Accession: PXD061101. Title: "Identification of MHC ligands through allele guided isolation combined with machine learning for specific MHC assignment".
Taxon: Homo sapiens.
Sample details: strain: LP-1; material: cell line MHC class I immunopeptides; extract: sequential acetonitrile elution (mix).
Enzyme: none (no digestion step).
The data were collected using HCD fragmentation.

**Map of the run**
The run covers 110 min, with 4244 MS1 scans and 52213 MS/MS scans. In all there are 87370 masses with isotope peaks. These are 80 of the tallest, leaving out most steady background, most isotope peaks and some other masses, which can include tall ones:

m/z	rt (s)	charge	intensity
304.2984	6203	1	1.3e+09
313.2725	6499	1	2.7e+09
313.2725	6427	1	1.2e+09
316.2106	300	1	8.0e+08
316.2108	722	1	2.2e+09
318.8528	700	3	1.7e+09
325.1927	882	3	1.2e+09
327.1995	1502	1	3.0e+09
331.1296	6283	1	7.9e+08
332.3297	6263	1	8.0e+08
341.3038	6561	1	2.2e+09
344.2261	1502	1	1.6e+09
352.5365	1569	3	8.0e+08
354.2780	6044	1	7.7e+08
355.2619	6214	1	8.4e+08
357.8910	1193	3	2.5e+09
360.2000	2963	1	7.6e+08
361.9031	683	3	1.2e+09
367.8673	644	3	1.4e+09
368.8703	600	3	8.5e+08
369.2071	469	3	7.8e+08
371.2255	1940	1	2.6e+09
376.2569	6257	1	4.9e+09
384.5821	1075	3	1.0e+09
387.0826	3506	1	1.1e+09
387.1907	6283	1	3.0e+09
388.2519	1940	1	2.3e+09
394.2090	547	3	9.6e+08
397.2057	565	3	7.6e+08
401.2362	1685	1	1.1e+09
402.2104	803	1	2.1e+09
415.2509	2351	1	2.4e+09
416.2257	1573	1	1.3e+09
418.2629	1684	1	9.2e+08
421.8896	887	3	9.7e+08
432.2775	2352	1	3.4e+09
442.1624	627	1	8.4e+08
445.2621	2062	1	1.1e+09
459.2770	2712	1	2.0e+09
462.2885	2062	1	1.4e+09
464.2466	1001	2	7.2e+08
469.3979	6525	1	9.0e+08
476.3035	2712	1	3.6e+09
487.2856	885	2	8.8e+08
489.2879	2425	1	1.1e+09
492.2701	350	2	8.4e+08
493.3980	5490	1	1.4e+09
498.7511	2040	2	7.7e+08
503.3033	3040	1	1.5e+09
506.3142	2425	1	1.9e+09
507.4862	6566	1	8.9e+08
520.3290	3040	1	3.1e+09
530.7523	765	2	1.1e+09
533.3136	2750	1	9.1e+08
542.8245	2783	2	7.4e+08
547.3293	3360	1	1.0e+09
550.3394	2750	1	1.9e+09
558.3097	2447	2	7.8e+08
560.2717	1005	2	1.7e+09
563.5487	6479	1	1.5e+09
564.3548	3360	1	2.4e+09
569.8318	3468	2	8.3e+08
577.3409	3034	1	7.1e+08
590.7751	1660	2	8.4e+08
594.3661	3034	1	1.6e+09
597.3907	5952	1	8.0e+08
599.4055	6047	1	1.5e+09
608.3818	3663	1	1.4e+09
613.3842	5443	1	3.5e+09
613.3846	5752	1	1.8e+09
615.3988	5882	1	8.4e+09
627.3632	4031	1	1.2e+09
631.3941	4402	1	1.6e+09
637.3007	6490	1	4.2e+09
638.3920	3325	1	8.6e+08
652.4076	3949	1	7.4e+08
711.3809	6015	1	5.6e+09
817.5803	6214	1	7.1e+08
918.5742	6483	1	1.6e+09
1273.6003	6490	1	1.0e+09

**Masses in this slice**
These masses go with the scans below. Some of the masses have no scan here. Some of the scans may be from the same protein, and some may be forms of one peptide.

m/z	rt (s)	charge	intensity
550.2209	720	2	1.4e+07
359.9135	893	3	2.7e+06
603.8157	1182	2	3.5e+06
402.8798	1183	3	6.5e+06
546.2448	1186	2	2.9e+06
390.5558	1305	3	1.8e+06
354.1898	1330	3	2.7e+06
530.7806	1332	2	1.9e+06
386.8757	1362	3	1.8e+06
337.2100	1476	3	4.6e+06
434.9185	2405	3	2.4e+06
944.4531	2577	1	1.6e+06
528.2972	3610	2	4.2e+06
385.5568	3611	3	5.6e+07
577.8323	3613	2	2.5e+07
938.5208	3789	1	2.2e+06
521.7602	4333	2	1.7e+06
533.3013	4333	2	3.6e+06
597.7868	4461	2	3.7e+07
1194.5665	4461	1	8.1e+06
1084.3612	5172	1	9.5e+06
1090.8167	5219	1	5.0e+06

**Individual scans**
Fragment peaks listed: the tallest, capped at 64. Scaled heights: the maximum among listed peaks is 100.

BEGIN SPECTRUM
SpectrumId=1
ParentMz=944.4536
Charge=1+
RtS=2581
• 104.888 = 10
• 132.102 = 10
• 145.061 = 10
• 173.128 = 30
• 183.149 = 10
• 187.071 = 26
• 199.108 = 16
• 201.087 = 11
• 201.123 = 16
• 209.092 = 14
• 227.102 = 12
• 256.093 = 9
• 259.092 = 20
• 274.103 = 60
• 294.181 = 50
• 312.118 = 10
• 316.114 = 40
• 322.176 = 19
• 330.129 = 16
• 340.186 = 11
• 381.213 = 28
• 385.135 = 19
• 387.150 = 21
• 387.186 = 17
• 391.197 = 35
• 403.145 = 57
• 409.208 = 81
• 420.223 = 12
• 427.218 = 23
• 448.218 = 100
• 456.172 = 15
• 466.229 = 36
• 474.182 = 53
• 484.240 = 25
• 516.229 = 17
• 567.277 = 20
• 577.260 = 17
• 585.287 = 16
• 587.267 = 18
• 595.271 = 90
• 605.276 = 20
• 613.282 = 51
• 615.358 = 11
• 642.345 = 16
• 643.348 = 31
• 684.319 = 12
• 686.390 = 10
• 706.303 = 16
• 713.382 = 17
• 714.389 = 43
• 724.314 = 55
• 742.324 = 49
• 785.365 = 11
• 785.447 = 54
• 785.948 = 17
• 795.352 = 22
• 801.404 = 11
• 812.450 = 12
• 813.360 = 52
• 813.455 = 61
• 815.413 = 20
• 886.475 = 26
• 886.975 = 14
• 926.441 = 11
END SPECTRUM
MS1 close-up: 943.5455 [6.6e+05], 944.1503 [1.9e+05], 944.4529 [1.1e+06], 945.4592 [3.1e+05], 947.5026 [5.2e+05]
Proposed sequence: EPLSGEEAL [99%]
Source protein: Cohesin subunit SA-2 (STAG2, Q8N3U4)
Peak identities: {"y1+": 132.102, "a2+": 199.108, "b2+": 227.102, "int(SGE-H2O)": 256.093, "int(SGE)": 274.103, "int(EEA-H2O)": 312.118, "int(GEE)": 316.114, "int(EEA)": 330.129, "b3+": 340.186, "int(GEEA)": 387.150, "int(LSGE)": 387.186, "int(SGEE)": 403.145, "b4-H2O+": 409.208, "b4+": 427.218, "b5-H2O+": 466.229, "b5+": 484.240, "a6+": 585.287, "y6-H2O+": 587.267, "b6-H2O+": 595.271, "y6+": 605.276, "b6+": 613.282, "b7-H2O+": 724.314, "b7+": 742.324, "a8+": 785.365, "b8-H2O+": 795.352, "b8+": 813.360, "y8+": 815.413, "precursor-H2O+": 926.441}

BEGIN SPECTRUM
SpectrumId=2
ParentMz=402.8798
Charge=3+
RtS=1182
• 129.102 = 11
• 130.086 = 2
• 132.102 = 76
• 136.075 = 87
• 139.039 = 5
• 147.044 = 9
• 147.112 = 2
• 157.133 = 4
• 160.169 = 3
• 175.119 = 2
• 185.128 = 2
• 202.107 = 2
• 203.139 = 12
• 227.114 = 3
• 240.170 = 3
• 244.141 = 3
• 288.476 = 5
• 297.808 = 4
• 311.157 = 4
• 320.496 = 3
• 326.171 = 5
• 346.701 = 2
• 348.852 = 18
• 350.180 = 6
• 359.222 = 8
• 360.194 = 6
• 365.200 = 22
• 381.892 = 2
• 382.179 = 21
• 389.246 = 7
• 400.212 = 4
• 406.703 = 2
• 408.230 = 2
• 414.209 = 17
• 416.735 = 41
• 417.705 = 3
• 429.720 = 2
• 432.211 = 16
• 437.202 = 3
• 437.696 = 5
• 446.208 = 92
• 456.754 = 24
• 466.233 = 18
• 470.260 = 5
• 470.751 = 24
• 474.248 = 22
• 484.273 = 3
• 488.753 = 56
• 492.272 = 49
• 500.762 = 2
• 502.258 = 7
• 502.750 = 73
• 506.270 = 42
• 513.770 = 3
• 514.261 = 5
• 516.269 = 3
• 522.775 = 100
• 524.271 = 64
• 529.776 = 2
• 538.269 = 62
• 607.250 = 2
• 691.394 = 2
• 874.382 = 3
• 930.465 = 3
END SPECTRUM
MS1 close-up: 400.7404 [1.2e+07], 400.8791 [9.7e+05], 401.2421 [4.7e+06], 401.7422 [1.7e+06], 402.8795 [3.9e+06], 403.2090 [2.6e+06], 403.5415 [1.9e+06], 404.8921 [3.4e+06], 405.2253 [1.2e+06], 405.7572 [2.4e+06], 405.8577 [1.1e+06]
Proposed sequence: SRM[Oxidation]SERQLAL [99%]
Source protein: Coronin-1C (CORO1C, Q9ULV4) (or a close relative)
Peak identities: {"y1+": 132.102, "y2-H2O+": 185.128, "y2+": 203.139, "b2-NH3+": 227.114, "b2+": 244.141, "b6++": 382.179, "b4-CH4SO+": 414.209, "b7-H2O++": 437.202, "b7-NH3++": 437.696, "b7++": 446.208, "b8++": 502.750, "b9++": 538.269, "b5+": 607.250, "b7-NH3+": 874.382}

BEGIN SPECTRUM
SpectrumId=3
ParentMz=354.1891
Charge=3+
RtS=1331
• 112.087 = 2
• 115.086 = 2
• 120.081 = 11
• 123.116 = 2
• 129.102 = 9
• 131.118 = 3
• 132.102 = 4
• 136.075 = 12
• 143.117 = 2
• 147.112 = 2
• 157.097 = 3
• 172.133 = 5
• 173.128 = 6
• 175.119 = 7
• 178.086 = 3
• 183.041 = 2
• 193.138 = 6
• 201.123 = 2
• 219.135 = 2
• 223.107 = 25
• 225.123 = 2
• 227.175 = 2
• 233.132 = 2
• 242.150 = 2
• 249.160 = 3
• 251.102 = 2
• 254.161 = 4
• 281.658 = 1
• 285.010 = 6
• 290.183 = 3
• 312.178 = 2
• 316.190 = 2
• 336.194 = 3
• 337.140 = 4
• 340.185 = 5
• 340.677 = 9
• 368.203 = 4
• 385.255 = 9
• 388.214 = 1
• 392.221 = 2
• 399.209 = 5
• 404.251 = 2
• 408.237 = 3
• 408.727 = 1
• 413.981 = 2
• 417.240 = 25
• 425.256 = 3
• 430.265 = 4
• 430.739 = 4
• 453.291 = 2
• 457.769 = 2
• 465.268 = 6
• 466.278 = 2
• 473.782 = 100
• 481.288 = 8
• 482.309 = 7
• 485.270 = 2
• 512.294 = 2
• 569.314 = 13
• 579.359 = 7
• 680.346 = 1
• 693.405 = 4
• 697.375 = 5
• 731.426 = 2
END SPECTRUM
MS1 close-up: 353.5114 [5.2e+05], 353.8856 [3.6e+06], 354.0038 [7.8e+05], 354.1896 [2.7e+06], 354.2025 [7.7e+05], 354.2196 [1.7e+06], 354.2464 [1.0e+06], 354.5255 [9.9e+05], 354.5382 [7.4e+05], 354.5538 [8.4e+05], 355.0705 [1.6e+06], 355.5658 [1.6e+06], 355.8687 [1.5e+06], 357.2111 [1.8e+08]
Proposed sequence: SYIQGLSHR [99%]
Source protein: Calcium load-activated calcium channel (TMCO1, Q9UM00)
Peak identities: {"immonium R-NH3": 112.087, "immonium Y": 136.075, "y1+": 175.119, "a2+": 223.107, "b2+": 251.102, "y2+": 312.178, "a3+": 336.194, "y6-H2O++": 340.185, "y6-NH3++": 340.677, "y3+": 399.209, "y4+": 512.294, "y5+": 569.314, "y6-NH3+": 680.346, "y6+": 697.375}
Probably co-isolated: IPRNPPPRL [z=3] - y1+ 132.102, y3+ 385.255, b4+ 481.288, y4+ 482.309, y5+ 579.359, y6+ 693.405

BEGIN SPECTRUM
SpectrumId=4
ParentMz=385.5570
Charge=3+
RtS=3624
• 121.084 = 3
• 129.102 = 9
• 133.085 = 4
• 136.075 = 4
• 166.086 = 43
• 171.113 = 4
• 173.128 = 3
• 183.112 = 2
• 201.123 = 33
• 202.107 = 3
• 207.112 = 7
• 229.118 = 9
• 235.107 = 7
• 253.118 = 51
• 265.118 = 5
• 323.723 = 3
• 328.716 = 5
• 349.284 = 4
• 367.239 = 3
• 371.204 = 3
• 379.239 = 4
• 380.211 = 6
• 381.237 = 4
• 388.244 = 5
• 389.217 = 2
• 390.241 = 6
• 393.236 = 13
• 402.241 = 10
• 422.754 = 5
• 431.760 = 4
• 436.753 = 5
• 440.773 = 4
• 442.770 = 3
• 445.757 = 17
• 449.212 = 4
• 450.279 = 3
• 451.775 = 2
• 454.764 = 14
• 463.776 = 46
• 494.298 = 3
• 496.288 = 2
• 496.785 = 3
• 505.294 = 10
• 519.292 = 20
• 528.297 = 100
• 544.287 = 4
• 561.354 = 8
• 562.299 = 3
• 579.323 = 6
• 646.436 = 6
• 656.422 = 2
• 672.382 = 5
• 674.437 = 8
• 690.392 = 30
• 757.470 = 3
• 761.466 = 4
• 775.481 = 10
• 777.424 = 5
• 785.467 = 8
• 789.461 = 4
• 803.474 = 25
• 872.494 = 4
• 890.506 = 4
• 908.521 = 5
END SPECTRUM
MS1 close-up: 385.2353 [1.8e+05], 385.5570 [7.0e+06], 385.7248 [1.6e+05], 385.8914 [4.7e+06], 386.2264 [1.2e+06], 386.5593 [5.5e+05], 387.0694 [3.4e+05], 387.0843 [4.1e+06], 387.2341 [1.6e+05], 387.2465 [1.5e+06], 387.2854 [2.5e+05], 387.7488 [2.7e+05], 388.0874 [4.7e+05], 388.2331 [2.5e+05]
Proposed sequence: VEYRIKISF [99%]
Source protein: Rho GDP-dissociation inhibitor 1 (ARHGDIA, P52565)
Peak identities: {"immonium Y": 136.075, "y1+": 166.086, "a2+": 201.123, "b2+": 229.118, "y2-H2O+": 235.107, "y2+": 253.118, "b7-H2O++": 442.770, "int(EYR)": 449.212, "b7++": 451.775, "y7++": 463.776, "y4+": 494.298, "y8-H2O++": 519.292, "y8++": 528.297, "int(YRIK)": 561.354, "int(EYRI)": 562.299, "a6+": 761.466, "b6+": 789.461}

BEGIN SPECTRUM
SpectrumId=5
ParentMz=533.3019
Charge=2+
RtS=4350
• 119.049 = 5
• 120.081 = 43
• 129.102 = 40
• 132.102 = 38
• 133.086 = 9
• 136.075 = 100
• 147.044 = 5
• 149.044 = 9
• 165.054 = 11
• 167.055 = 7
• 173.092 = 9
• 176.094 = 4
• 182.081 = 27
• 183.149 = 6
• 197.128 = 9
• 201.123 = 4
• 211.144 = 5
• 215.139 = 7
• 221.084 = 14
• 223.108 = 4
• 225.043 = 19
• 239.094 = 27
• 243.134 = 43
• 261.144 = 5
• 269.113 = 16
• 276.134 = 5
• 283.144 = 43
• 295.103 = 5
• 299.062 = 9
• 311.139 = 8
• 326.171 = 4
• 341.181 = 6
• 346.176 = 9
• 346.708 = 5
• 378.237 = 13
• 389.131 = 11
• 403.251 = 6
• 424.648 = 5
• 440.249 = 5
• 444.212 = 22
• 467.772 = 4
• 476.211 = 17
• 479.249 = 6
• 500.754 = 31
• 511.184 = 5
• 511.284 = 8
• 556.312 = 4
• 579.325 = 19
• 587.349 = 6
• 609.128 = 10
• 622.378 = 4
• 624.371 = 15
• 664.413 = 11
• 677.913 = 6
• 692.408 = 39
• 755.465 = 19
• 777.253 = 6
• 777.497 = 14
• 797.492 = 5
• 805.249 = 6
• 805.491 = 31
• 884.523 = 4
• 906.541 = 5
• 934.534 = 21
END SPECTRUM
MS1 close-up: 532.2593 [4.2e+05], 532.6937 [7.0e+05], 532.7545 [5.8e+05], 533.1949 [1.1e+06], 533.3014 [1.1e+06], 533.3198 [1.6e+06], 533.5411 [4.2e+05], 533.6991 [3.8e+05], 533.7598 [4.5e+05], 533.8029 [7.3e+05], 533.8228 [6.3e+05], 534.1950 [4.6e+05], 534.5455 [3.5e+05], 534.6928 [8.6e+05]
Proposed sequence: KLPFTPLSY [45%]; else another sequence or form [55%]
Source protein: Calcium load-activated calcium channel (TMCO1, Q9UM00), if the peptide is right
Peak identities: {"immonium F": 120.081, "immonium Y": 136.075, "y1+": 182.081, "y2+": 269.113, "int(PFT)": 346.176, "y4+": 479.249, "int(PFTPL)": 556.312, "b5+": 587.349, "b7+": 797.492, "b8+": 884.523}

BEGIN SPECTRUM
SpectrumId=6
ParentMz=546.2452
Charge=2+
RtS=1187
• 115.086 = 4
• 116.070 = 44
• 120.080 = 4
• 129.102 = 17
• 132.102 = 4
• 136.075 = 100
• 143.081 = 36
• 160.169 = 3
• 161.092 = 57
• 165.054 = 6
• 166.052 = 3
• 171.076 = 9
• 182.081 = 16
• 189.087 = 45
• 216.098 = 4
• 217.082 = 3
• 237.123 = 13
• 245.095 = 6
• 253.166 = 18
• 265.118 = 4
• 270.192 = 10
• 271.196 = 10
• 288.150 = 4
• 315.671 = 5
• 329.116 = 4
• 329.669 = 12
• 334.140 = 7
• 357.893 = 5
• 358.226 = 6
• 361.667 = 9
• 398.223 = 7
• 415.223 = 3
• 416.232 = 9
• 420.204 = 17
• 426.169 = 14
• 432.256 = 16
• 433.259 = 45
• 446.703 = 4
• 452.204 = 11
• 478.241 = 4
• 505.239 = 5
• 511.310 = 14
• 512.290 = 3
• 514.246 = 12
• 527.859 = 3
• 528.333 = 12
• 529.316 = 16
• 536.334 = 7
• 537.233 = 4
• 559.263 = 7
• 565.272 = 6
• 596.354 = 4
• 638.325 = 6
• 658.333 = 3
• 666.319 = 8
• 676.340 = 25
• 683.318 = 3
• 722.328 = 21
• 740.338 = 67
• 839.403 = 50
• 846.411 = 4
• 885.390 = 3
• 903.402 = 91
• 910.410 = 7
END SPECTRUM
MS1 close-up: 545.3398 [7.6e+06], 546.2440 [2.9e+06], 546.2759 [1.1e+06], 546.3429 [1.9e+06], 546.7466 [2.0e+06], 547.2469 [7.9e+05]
Proposed sequence: STYGRTPM[Oxidation]Y [99%]
Source protein: Transcription elongation factor SPT5 (SUPT5H, O00267)
Peak identities: {"immonium Y": 136.075, "a2+": 161.092, "b2-H2O+": 171.076, "y1+": 182.081, "b2+": 189.087, "int(PM[Oxidation])": 245.095, "y2-CH4SO+": 265.118, "y2+": 329.116, "b3-H2O+": 334.140, "y6-H2O++": 361.667, "y7-CH4SO++": 420.204, "y3+": 426.169, "b8-H2O++": 446.703, "y7++": 452.204, "int(TYGR)": 478.241, "precursor-CH4SO++": 514.246, "precursor-H2O++": 537.233, "b5+": 565.272, "a6+": 638.325, "b6+": 666.319, "y6-CH4SO+": 676.340, "y5+": 683.318, "y6-H2O+": 722.328, "y6+": 740.338, "y7-CH4SO+": 839.403, "b8-CH4SO+": 846.411, "y7-H2O+": 885.390, "y7+": 903.402, "b8+": 910.410}

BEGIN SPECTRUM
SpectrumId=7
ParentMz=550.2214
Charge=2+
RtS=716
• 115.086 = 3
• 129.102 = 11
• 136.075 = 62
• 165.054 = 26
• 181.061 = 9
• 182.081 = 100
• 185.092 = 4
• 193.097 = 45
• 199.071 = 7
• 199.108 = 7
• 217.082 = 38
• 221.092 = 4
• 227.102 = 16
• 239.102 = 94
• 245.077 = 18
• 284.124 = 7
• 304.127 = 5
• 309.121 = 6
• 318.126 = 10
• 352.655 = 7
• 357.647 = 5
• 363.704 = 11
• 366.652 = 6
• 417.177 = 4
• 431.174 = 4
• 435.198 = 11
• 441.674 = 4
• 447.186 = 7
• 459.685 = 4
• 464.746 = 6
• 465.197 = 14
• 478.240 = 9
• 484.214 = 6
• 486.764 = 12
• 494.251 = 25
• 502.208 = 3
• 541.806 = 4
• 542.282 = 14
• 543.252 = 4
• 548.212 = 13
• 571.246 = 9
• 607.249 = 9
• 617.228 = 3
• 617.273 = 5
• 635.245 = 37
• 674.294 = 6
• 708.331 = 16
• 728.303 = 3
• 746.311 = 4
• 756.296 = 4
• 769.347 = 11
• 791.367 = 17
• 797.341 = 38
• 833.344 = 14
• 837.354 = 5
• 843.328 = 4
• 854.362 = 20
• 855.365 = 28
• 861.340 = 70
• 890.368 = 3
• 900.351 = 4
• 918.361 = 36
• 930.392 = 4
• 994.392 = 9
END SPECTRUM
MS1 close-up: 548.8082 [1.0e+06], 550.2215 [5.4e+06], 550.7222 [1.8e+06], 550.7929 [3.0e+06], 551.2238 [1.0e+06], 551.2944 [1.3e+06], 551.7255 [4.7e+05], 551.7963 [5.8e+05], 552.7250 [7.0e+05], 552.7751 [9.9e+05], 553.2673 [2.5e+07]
Proposed sequence: DEM[Oxidation]RSPEGY [99%]
Source protein: Zinc finger protein 768 (ZNF768, Q9H5H4)
Peak identities: {"immonium Y": 136.075, "y1+": 182.081, "int(SP)": 185.092, "int(PE-CO)": 199.108, "a2+": 217.082, "y2-H2O+": 221.092, "int(PE)": 227.102, "y2+": 239.102, "b2+": 245.077, "int(PEG)": 284.124, "b5-H2O++": 309.121, "b5++": 318.126, "b6-H2O++": 357.647, "b6++": 366.652, "b7++": 431.174, "y4-H2O+": 447.186, "b8++": 459.685, "y4+": 465.197, "b4-CH4SO+": 484.214, "b4+": 548.212, "b5-CH4SO+": 571.246, "a5+": 607.249, "b5+": 635.245, "y6+": 708.331, "y7-CH4SO+": 791.367, "b7-CH4SO+": 797.341, "a7+": 833.344, "y7-H2O+": 837.354, "b7-H2O+": 843.328, "b8-CH4SO+": 854.362, "y7+": 855.365, "b7+": 861.340, "a8+": 890.368, "b8-H2O+": 900.351, "b8+": 918.361}

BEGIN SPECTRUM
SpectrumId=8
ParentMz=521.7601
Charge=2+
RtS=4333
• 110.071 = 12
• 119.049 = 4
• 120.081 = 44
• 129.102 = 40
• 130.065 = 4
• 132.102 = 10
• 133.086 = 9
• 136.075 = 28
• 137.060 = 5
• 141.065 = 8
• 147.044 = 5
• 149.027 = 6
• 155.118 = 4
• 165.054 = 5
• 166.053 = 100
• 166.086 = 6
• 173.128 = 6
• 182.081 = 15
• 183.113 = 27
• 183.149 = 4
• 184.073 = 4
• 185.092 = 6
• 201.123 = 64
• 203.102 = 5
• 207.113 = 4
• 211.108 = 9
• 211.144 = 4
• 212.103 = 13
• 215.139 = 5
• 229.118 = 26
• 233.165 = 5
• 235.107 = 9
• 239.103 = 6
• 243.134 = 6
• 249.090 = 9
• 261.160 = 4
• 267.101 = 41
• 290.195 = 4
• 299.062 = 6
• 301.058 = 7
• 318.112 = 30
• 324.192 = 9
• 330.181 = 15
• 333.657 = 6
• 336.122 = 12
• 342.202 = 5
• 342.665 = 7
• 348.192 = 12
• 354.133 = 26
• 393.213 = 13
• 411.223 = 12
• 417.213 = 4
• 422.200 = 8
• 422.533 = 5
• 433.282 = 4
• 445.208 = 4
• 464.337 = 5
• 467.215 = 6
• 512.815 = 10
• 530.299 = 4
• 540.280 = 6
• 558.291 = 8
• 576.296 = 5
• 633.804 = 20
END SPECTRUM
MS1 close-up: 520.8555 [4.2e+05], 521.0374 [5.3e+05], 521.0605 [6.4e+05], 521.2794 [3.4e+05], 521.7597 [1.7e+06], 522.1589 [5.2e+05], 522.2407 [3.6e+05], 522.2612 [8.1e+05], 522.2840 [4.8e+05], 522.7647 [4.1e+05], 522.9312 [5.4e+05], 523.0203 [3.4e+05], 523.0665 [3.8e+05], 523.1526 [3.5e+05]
Proposed sequence: EVLSFISTM[Oxidation] [98%]
Source protein: FAST kinase domain-containing protein 3, mitochondrial (FASTKD3, Q14CZ7)
Peak identities: {"immonium F": 120.081, "y1+": 166.053, "a2+": 201.123, "y2-CH4SO+": 203.102, "int(SF-CO)": 207.113, "b2-H2O+": 211.108, "b2+": 229.118, "int(FI-CO)": 233.165, "int(SF)": 235.107, "y2-H2O+": 249.090, "int(FI)": 261.160, "y2+": 267.101, "b3-H2O+": 324.192, "int(LSF-H2O)": 330.181, "y3-H2O+": 336.122, "b3+": 342.202, "int(LSF)": 348.192, "y3+": 354.133, "b4-H2O+": 411.223, "y4+": 467.215, "b5-H2O+": 558.291, "b5+": 576.296}

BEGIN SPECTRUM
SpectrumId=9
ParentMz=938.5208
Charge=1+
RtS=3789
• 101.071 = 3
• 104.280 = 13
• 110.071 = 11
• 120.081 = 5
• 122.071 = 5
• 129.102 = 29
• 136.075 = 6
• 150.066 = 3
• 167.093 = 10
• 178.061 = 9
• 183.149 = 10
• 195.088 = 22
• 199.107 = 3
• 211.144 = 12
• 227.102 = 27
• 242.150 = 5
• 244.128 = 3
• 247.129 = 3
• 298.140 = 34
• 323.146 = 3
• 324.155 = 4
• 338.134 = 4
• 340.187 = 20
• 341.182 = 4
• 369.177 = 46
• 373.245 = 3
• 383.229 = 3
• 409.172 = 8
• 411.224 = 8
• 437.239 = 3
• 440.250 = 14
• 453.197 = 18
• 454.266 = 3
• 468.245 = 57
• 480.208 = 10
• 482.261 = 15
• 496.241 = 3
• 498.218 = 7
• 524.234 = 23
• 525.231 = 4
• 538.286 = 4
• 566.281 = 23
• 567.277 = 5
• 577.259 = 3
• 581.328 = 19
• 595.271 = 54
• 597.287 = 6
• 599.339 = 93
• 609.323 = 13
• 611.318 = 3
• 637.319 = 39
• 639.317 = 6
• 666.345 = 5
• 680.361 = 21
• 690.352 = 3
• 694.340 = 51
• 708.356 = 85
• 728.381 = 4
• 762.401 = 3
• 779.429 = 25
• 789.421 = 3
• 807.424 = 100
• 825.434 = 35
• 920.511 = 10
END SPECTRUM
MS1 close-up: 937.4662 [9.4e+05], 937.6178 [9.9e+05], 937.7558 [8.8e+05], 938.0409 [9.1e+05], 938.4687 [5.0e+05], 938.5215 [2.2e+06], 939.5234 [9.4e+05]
Proposed sequence: IPEPEAAVL [99%]
Source protein: Tribbles homolog 3 (TRIB3, Q96RU7)
Peak identities: {"a2+": 183.149, "int(PE-CO)": 199.107, "b2+": 211.144, "int(PE)": 227.102, "int(AAV)": 242.150, "int(PEA)": 298.140, "int(PEP)": 324.155, "b3+": 340.187, "int(PEAA)": 369.177, "y4+": 373.245, "b4+": 437.239, "int(PEPE)": 453.197, "int(PEAAV)": 468.245, "int(PEPEA)": 524.234, "a5+": 538.286, "b5+": 566.281, "y6-H2O+": 581.328, "int(PEPEAA)": 595.271, "y6+": 599.339, "a6+": 609.323, "b6+": 637.319, "a7+": 680.361, "b7+": 708.356, "y7+": 728.381, "a8+": 779.429, "b8-H2O+": 789.421, "b8+": 807.424, "y8+": 825.434, "precursor-H2O+": 920.511}

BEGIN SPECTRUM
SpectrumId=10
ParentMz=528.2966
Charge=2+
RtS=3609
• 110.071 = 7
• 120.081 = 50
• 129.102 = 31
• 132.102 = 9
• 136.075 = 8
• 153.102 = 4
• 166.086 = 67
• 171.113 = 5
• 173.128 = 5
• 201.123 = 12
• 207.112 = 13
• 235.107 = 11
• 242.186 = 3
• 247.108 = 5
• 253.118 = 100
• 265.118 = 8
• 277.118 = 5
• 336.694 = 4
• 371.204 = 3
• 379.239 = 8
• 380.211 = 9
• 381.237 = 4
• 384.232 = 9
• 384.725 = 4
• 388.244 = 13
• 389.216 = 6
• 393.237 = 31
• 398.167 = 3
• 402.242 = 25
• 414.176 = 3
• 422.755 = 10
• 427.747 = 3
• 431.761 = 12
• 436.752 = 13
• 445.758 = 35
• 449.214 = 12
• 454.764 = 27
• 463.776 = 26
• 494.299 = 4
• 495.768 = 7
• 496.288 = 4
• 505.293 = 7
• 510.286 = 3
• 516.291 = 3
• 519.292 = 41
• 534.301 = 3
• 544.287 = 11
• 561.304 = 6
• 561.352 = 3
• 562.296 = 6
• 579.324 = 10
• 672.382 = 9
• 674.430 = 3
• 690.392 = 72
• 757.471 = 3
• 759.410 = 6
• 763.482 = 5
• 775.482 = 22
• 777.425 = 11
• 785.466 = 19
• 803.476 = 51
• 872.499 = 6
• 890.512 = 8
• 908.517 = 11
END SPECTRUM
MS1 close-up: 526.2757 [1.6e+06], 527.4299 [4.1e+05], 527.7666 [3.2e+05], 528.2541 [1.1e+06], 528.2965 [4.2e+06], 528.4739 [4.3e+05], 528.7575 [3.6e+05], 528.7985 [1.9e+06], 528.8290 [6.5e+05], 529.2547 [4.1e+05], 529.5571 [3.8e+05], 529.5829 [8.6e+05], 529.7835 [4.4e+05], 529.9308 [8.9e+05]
Compared with scan 4, this peptide measures about 99.07 Da lighter. The peaks in common include scan 4's y1+, y2+, y4+ and y7++. Shifted by that mass, divided by the ion's charge: scan 4's b6+ to 690.392 (b5+ here), b7++ to 402.242 (b6++ here).
Proposed sequence: EYRIKISF [99%]
Source protein: Rho GDP-dissociation inhibitor 1 (ARHGDIA, P52565)
Peak identities: {"immonium F": 120.081, "immonium Y": 136.075, "y1+": 166.086, "int(IS-CO)": 173.128, "int(IS)": 201.123, "y2-H2O+": 235.107, "int(IK)": 242.186, "y2+": 253.118, "a2+": 265.118, "b5-H2O++": 336.694, "b6-H2O++": 393.237, "b6++": 402.242, "b7-H2O++": 436.752, "b7++": 445.758, "b3+": 449.214, "y7++": 463.776, "y4+": 494.299, "precursor-H2O++": 519.292, "a4+": 534.301, "b4-H2O+": 544.287, "int(YRIK)": 561.352, "b4+": 562.296, "b5-H2O+": 672.382, "b5+": 690.392, "y6+": 763.482, "a6+": 775.482, "b6-H2O+": 785.466, "b6+": 803.476, "b7-H2O+": 872.499, "b7+": 890.512}

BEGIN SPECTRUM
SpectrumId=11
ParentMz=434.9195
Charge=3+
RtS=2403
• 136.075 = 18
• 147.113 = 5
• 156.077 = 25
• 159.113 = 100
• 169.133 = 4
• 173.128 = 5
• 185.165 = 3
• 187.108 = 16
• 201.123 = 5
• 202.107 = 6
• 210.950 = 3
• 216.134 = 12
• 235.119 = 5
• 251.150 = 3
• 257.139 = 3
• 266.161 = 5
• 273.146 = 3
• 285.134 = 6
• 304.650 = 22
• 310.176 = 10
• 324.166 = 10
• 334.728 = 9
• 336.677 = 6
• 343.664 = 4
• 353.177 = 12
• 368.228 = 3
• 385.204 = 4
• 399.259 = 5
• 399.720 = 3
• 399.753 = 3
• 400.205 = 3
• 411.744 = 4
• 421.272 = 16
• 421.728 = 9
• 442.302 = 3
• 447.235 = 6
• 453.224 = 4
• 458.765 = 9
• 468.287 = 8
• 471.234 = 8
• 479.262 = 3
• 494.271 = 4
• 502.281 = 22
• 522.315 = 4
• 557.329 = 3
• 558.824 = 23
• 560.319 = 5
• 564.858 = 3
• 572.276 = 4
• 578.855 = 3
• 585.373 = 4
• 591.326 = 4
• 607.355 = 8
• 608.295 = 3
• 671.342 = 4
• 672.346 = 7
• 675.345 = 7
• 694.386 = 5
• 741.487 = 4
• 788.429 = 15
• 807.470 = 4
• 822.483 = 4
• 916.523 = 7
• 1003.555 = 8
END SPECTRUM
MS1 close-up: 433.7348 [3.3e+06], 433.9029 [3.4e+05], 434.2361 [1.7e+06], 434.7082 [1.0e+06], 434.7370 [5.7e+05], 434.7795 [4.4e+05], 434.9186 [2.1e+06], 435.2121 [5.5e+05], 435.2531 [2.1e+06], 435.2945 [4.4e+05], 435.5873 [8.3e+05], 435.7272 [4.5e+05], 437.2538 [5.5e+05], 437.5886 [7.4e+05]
Proposed sequence: SVISKIDLHKY [99%]
Source protein: ATPase family AAA domain-containing protein 2 (ATAD2, Q6PL18)
Peak identities: {"immonium Y": 136.075, "a2+": 159.113, "int(IS-CO)": 173.128, "b2+": 187.108, "int(IS)": 201.123, "int(SK)": 216.134, "int(LH)": 251.150, "int(HK)": 266.161, "y2+": 310.176, "int(ISKI)": 442.302, "y3+": 447.235, "y7++": 458.765, "int(IDLH)": 479.262, "int(DLHK)": 494.271, "y8++": 502.281, "y9++": 558.824, "y4+": 560.319, "y5+": 675.345, "y6+": 788.429, "y7+": 916.523, "y8+": 1003.555}

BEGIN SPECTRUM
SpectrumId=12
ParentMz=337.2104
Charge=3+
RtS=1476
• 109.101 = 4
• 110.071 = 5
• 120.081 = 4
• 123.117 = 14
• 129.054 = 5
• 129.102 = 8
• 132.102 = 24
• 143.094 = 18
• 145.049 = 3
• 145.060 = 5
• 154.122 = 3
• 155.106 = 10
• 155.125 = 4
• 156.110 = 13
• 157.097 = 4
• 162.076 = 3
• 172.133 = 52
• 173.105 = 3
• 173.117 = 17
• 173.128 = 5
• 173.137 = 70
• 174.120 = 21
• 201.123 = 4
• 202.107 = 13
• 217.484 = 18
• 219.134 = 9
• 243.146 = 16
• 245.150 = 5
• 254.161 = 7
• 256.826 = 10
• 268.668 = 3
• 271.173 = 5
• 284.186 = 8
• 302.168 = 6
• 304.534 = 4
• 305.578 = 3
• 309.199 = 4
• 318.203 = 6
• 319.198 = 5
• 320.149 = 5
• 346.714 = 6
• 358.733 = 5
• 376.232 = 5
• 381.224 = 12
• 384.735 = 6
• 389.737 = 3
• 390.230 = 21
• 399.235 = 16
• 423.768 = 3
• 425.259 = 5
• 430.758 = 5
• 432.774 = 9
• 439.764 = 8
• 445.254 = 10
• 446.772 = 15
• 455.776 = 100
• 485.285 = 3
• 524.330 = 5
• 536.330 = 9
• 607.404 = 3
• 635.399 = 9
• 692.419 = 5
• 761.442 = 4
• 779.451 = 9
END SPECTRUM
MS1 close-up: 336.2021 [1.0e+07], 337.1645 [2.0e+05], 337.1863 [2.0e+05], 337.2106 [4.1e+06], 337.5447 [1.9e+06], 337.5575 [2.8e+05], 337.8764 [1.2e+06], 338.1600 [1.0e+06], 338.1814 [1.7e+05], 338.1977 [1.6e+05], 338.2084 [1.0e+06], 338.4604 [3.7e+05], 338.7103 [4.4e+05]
Proposed sequence: VPRGPKVGSL [90%]
Source protein: Golgin subfamily A member 3 (GOLGA3, Q08378)
Peak identities: {"y1+": 132.102, "y2-H2O+": 201.123, "y2+": 219.134, "b5-H2O++": 245.150, "b6-H2O++": 309.199, "b6++": 318.203, "b7-H2O++": 358.733, "b9-H2O++": 430.758, "b9++": 439.764, "y9-H2O++": 446.772, "y9++": 455.776, "int(PRGPK)": 536.330, "a6+": 607.404, "b6+": 635.399}

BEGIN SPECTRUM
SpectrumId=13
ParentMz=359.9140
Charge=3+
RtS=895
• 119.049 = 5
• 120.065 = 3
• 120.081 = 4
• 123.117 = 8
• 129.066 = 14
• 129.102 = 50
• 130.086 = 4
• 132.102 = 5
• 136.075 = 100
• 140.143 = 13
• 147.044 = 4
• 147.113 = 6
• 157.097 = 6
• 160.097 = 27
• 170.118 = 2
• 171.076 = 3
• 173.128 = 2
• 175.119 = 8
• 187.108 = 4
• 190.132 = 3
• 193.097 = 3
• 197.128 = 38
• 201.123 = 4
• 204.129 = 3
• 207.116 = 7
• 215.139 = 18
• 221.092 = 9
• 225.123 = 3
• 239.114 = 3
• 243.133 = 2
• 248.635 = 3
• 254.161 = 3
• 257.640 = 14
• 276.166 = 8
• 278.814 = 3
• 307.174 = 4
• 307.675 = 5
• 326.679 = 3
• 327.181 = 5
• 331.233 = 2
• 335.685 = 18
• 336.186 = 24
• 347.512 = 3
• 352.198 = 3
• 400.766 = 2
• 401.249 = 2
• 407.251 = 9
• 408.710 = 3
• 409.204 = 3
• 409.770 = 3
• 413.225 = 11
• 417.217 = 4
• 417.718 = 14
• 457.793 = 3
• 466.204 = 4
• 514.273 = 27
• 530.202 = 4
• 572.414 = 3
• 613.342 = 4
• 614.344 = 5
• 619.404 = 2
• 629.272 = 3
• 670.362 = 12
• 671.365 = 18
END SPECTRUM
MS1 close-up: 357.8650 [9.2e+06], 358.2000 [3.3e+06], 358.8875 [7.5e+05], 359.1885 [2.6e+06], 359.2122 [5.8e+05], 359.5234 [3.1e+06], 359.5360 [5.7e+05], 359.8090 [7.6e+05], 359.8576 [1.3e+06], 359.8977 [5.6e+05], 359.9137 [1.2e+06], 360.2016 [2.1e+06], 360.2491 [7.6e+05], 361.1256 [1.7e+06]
Proposed sequence: RLHVLKALK [90%]
Source protein: Cytosolic phospholipase A2 gamma (PLA2G4C, Q9UP65)
Peak identities: {"y1-H2O+": 129.102, "y1-NH3+": 130.086, "y1+": 147.113, "b3++": 204.129, "y3+": 331.233, "b7-H2O++": 400.766, "b3+": 407.251, "b7++": 409.770, "y5+": 572.414, "b5+": 619.404}

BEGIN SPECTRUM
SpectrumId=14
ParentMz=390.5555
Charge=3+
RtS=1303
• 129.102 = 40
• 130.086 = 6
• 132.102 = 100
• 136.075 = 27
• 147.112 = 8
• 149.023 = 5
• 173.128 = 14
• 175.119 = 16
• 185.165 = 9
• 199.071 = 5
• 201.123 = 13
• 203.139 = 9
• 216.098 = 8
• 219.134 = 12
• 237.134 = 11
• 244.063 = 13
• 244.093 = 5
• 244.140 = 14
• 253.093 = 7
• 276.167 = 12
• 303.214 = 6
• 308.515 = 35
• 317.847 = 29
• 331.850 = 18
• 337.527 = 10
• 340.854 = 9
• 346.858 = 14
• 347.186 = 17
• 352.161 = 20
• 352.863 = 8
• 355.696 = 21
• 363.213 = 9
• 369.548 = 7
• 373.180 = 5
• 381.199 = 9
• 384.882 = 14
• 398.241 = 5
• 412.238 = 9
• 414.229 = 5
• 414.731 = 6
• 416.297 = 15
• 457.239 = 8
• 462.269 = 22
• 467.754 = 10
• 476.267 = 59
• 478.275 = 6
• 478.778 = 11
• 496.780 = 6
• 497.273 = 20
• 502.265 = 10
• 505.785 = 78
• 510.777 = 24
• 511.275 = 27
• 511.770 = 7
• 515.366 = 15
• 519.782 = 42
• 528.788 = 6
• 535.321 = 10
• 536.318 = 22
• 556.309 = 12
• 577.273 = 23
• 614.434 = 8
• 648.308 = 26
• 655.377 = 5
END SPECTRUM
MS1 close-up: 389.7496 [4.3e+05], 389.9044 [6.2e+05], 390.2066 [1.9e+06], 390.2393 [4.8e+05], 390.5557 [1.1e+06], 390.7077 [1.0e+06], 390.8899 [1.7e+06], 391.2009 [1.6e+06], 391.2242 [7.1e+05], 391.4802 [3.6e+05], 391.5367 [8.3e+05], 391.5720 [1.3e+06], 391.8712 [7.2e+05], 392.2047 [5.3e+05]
Proposed sequence: HRYPRIQSI [99%]
Source protein: Tumor necrosis factor ligand superfamily member 4 (TNFSF4, P23510)
Peak identities: {"y1+": 132.102, "immonium Y": 136.075, "y2-H2O+": 201.123, "y2+": 219.134, "b5++": 355.696, "precursor-NH3+++": 384.882, "b6++": 412.238, "b7-NH3++": 467.754, "b7++": 476.267, "b8-H2O++": 510.777, "b8-H2O++ 13C": 511.275, "b8++": 519.782}

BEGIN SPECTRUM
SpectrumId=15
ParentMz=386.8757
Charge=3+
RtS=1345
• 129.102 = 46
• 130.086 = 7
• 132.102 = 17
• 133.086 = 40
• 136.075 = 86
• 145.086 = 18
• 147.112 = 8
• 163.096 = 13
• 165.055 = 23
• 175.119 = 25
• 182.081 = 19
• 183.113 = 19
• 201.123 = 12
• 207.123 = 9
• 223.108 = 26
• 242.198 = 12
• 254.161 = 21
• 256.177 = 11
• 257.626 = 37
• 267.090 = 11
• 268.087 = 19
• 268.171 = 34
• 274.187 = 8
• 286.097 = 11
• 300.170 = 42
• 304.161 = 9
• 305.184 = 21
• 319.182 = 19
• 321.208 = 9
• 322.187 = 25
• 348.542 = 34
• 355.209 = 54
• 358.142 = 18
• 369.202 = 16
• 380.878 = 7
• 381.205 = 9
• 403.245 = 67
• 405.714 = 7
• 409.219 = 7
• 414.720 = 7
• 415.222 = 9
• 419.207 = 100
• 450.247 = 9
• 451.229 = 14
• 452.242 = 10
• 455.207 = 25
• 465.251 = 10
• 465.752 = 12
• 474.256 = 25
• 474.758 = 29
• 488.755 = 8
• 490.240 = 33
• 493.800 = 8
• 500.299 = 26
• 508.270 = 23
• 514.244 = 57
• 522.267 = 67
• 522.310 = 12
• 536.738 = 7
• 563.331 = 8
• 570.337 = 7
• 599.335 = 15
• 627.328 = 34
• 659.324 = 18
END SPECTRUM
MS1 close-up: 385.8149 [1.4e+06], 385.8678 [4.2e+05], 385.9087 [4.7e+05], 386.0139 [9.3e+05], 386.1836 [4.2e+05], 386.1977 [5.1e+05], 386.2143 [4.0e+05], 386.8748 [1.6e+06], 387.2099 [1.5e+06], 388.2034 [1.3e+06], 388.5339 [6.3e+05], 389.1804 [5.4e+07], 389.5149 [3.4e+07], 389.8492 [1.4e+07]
Proposed sequence: RVFPHAEFR [99%]
Source protein: ATPase family AAA domain-containing protein 2 (ATAD2, Q6PL18)
Peak identities: {"y1+": 175.119, "b2+": 256.177, "b5++": 319.182, "y2+": 322.187, "precursor-NH3+++": 381.205, "b3+": 403.245, "y3+": 451.229, "b4+": 500.299, "y4+": 522.267, "y5+": 659.324}

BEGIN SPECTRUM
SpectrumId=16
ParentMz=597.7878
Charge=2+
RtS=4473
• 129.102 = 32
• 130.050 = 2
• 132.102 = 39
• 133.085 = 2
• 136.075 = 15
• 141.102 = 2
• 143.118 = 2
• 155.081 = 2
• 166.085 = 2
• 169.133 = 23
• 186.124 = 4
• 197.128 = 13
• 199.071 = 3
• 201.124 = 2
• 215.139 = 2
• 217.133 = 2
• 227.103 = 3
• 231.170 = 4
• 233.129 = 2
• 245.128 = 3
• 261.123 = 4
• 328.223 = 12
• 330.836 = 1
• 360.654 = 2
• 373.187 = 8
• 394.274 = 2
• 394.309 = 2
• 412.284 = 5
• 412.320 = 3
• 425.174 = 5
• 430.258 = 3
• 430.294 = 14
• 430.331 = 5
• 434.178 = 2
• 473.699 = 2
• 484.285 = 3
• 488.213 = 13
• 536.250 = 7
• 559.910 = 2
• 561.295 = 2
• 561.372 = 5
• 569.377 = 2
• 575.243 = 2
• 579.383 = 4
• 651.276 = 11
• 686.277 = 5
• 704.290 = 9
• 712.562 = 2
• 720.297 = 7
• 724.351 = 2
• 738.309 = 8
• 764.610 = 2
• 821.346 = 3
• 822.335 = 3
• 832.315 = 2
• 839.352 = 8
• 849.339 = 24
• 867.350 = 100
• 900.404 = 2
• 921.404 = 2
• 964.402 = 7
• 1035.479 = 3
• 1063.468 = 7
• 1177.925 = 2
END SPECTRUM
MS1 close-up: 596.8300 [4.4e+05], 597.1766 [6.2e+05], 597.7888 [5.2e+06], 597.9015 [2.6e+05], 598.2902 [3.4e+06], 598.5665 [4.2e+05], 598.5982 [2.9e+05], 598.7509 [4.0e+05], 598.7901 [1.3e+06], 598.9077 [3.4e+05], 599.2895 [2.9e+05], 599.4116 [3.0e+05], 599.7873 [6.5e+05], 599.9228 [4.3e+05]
Proposed sequence: YPFQDSEPVL [98%]
Source protein: Tribbles homolog 3 (TRIB3, Q96RU7)
Peak identities: {"y1+": 132.102, "immonium Y": 136.075, "int(PV-CO)": 169.133, "int(PV)": 197.128, "int(PF-CO)": 217.133, "int(EP)": 227.103, "y2+": 231.170, "a2+": 233.129, "int(PF)": 245.128, "b2+": 261.123, "y3+": 328.223, "int(PFQ)": 373.187, "int(PFQD)": 488.213, "b4+": 536.250, "int(PFQDS)": 575.243, "b5+": 651.276, "int(PFQDSE)": 704.290, "b6-H2O+": 720.297, "b6+": 738.309, "a7+": 839.352, "b7-H2O+": 849.339, "b7+": 867.350, "b8+": 964.402, "a9+": 1035.479, "b9+": 1063.468}

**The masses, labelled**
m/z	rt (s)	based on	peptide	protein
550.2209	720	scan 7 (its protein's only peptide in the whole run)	DEM[Oxidation]RSPEGY	ZNF768 (rests on one peptide)
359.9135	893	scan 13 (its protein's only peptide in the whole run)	RLHVLKALK	PLA2G4C (rests on one peptide)
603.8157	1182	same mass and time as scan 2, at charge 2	SRM[Oxidation]SERQLAL	CORO1C (or a close relative)
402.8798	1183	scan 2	SRM[Oxidation]SERQLAL	CORO1C (or a close relative)
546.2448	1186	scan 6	STYGRTPM[Oxidation]Y	SUPT5H
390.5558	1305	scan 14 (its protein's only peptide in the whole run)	HRYPRIQSI	TNFSF4 (rests on one peptide)
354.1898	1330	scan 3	SYIQGLSHR	TMCO1
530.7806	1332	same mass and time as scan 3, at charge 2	SYIQGLSHR	TMCO1
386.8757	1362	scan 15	RVFPHAEFR	ATAD2
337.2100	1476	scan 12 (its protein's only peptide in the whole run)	VPRGPKVGSL	GOLGA3 (rests on one peptide)
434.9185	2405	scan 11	SVISKIDLHKY	ATAD2
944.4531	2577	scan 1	EPLSGEEAL	STAG2
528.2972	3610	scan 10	EYRIKISF	ARHGDIA
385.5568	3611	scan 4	VEYRIKISF	ARHGDIA
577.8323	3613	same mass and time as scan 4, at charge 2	VEYRIKISF	ARHGDIA
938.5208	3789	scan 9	IPEPEAAVL	TRIB3
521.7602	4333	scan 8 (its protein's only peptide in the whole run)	EVLSFISTM[Oxidation]	FASTKD3 (rests on one peptide)
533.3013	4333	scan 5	KLPFTPLSY (only a guess)	TMCO1, if the peptide is right
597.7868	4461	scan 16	YPFQDSEPVL	TRIB3
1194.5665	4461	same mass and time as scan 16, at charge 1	YPFQDSEPVL	TRIB3
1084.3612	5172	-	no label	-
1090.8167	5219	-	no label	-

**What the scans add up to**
- Scans 4 and 10: 2 peptides of Rho GDP-dissociation inhibitor 1 (ARHGDIA, P52565). These scans cover residues 108-116 of its 204 residues.
- Scans 9 and 16: 2 peptides of Tribbles homolog 3 (TRIB3, Q96RU7). These scans cover residues 154-162 and 259-268 of its 358 residues.
- Scans 11 and 15: 2 peptides of ATPase family AAA domain-containing protein 2 (ATAD2, Q6PL18). These scans cover residues 722-730 and 1033-1043 of its 1390 residues.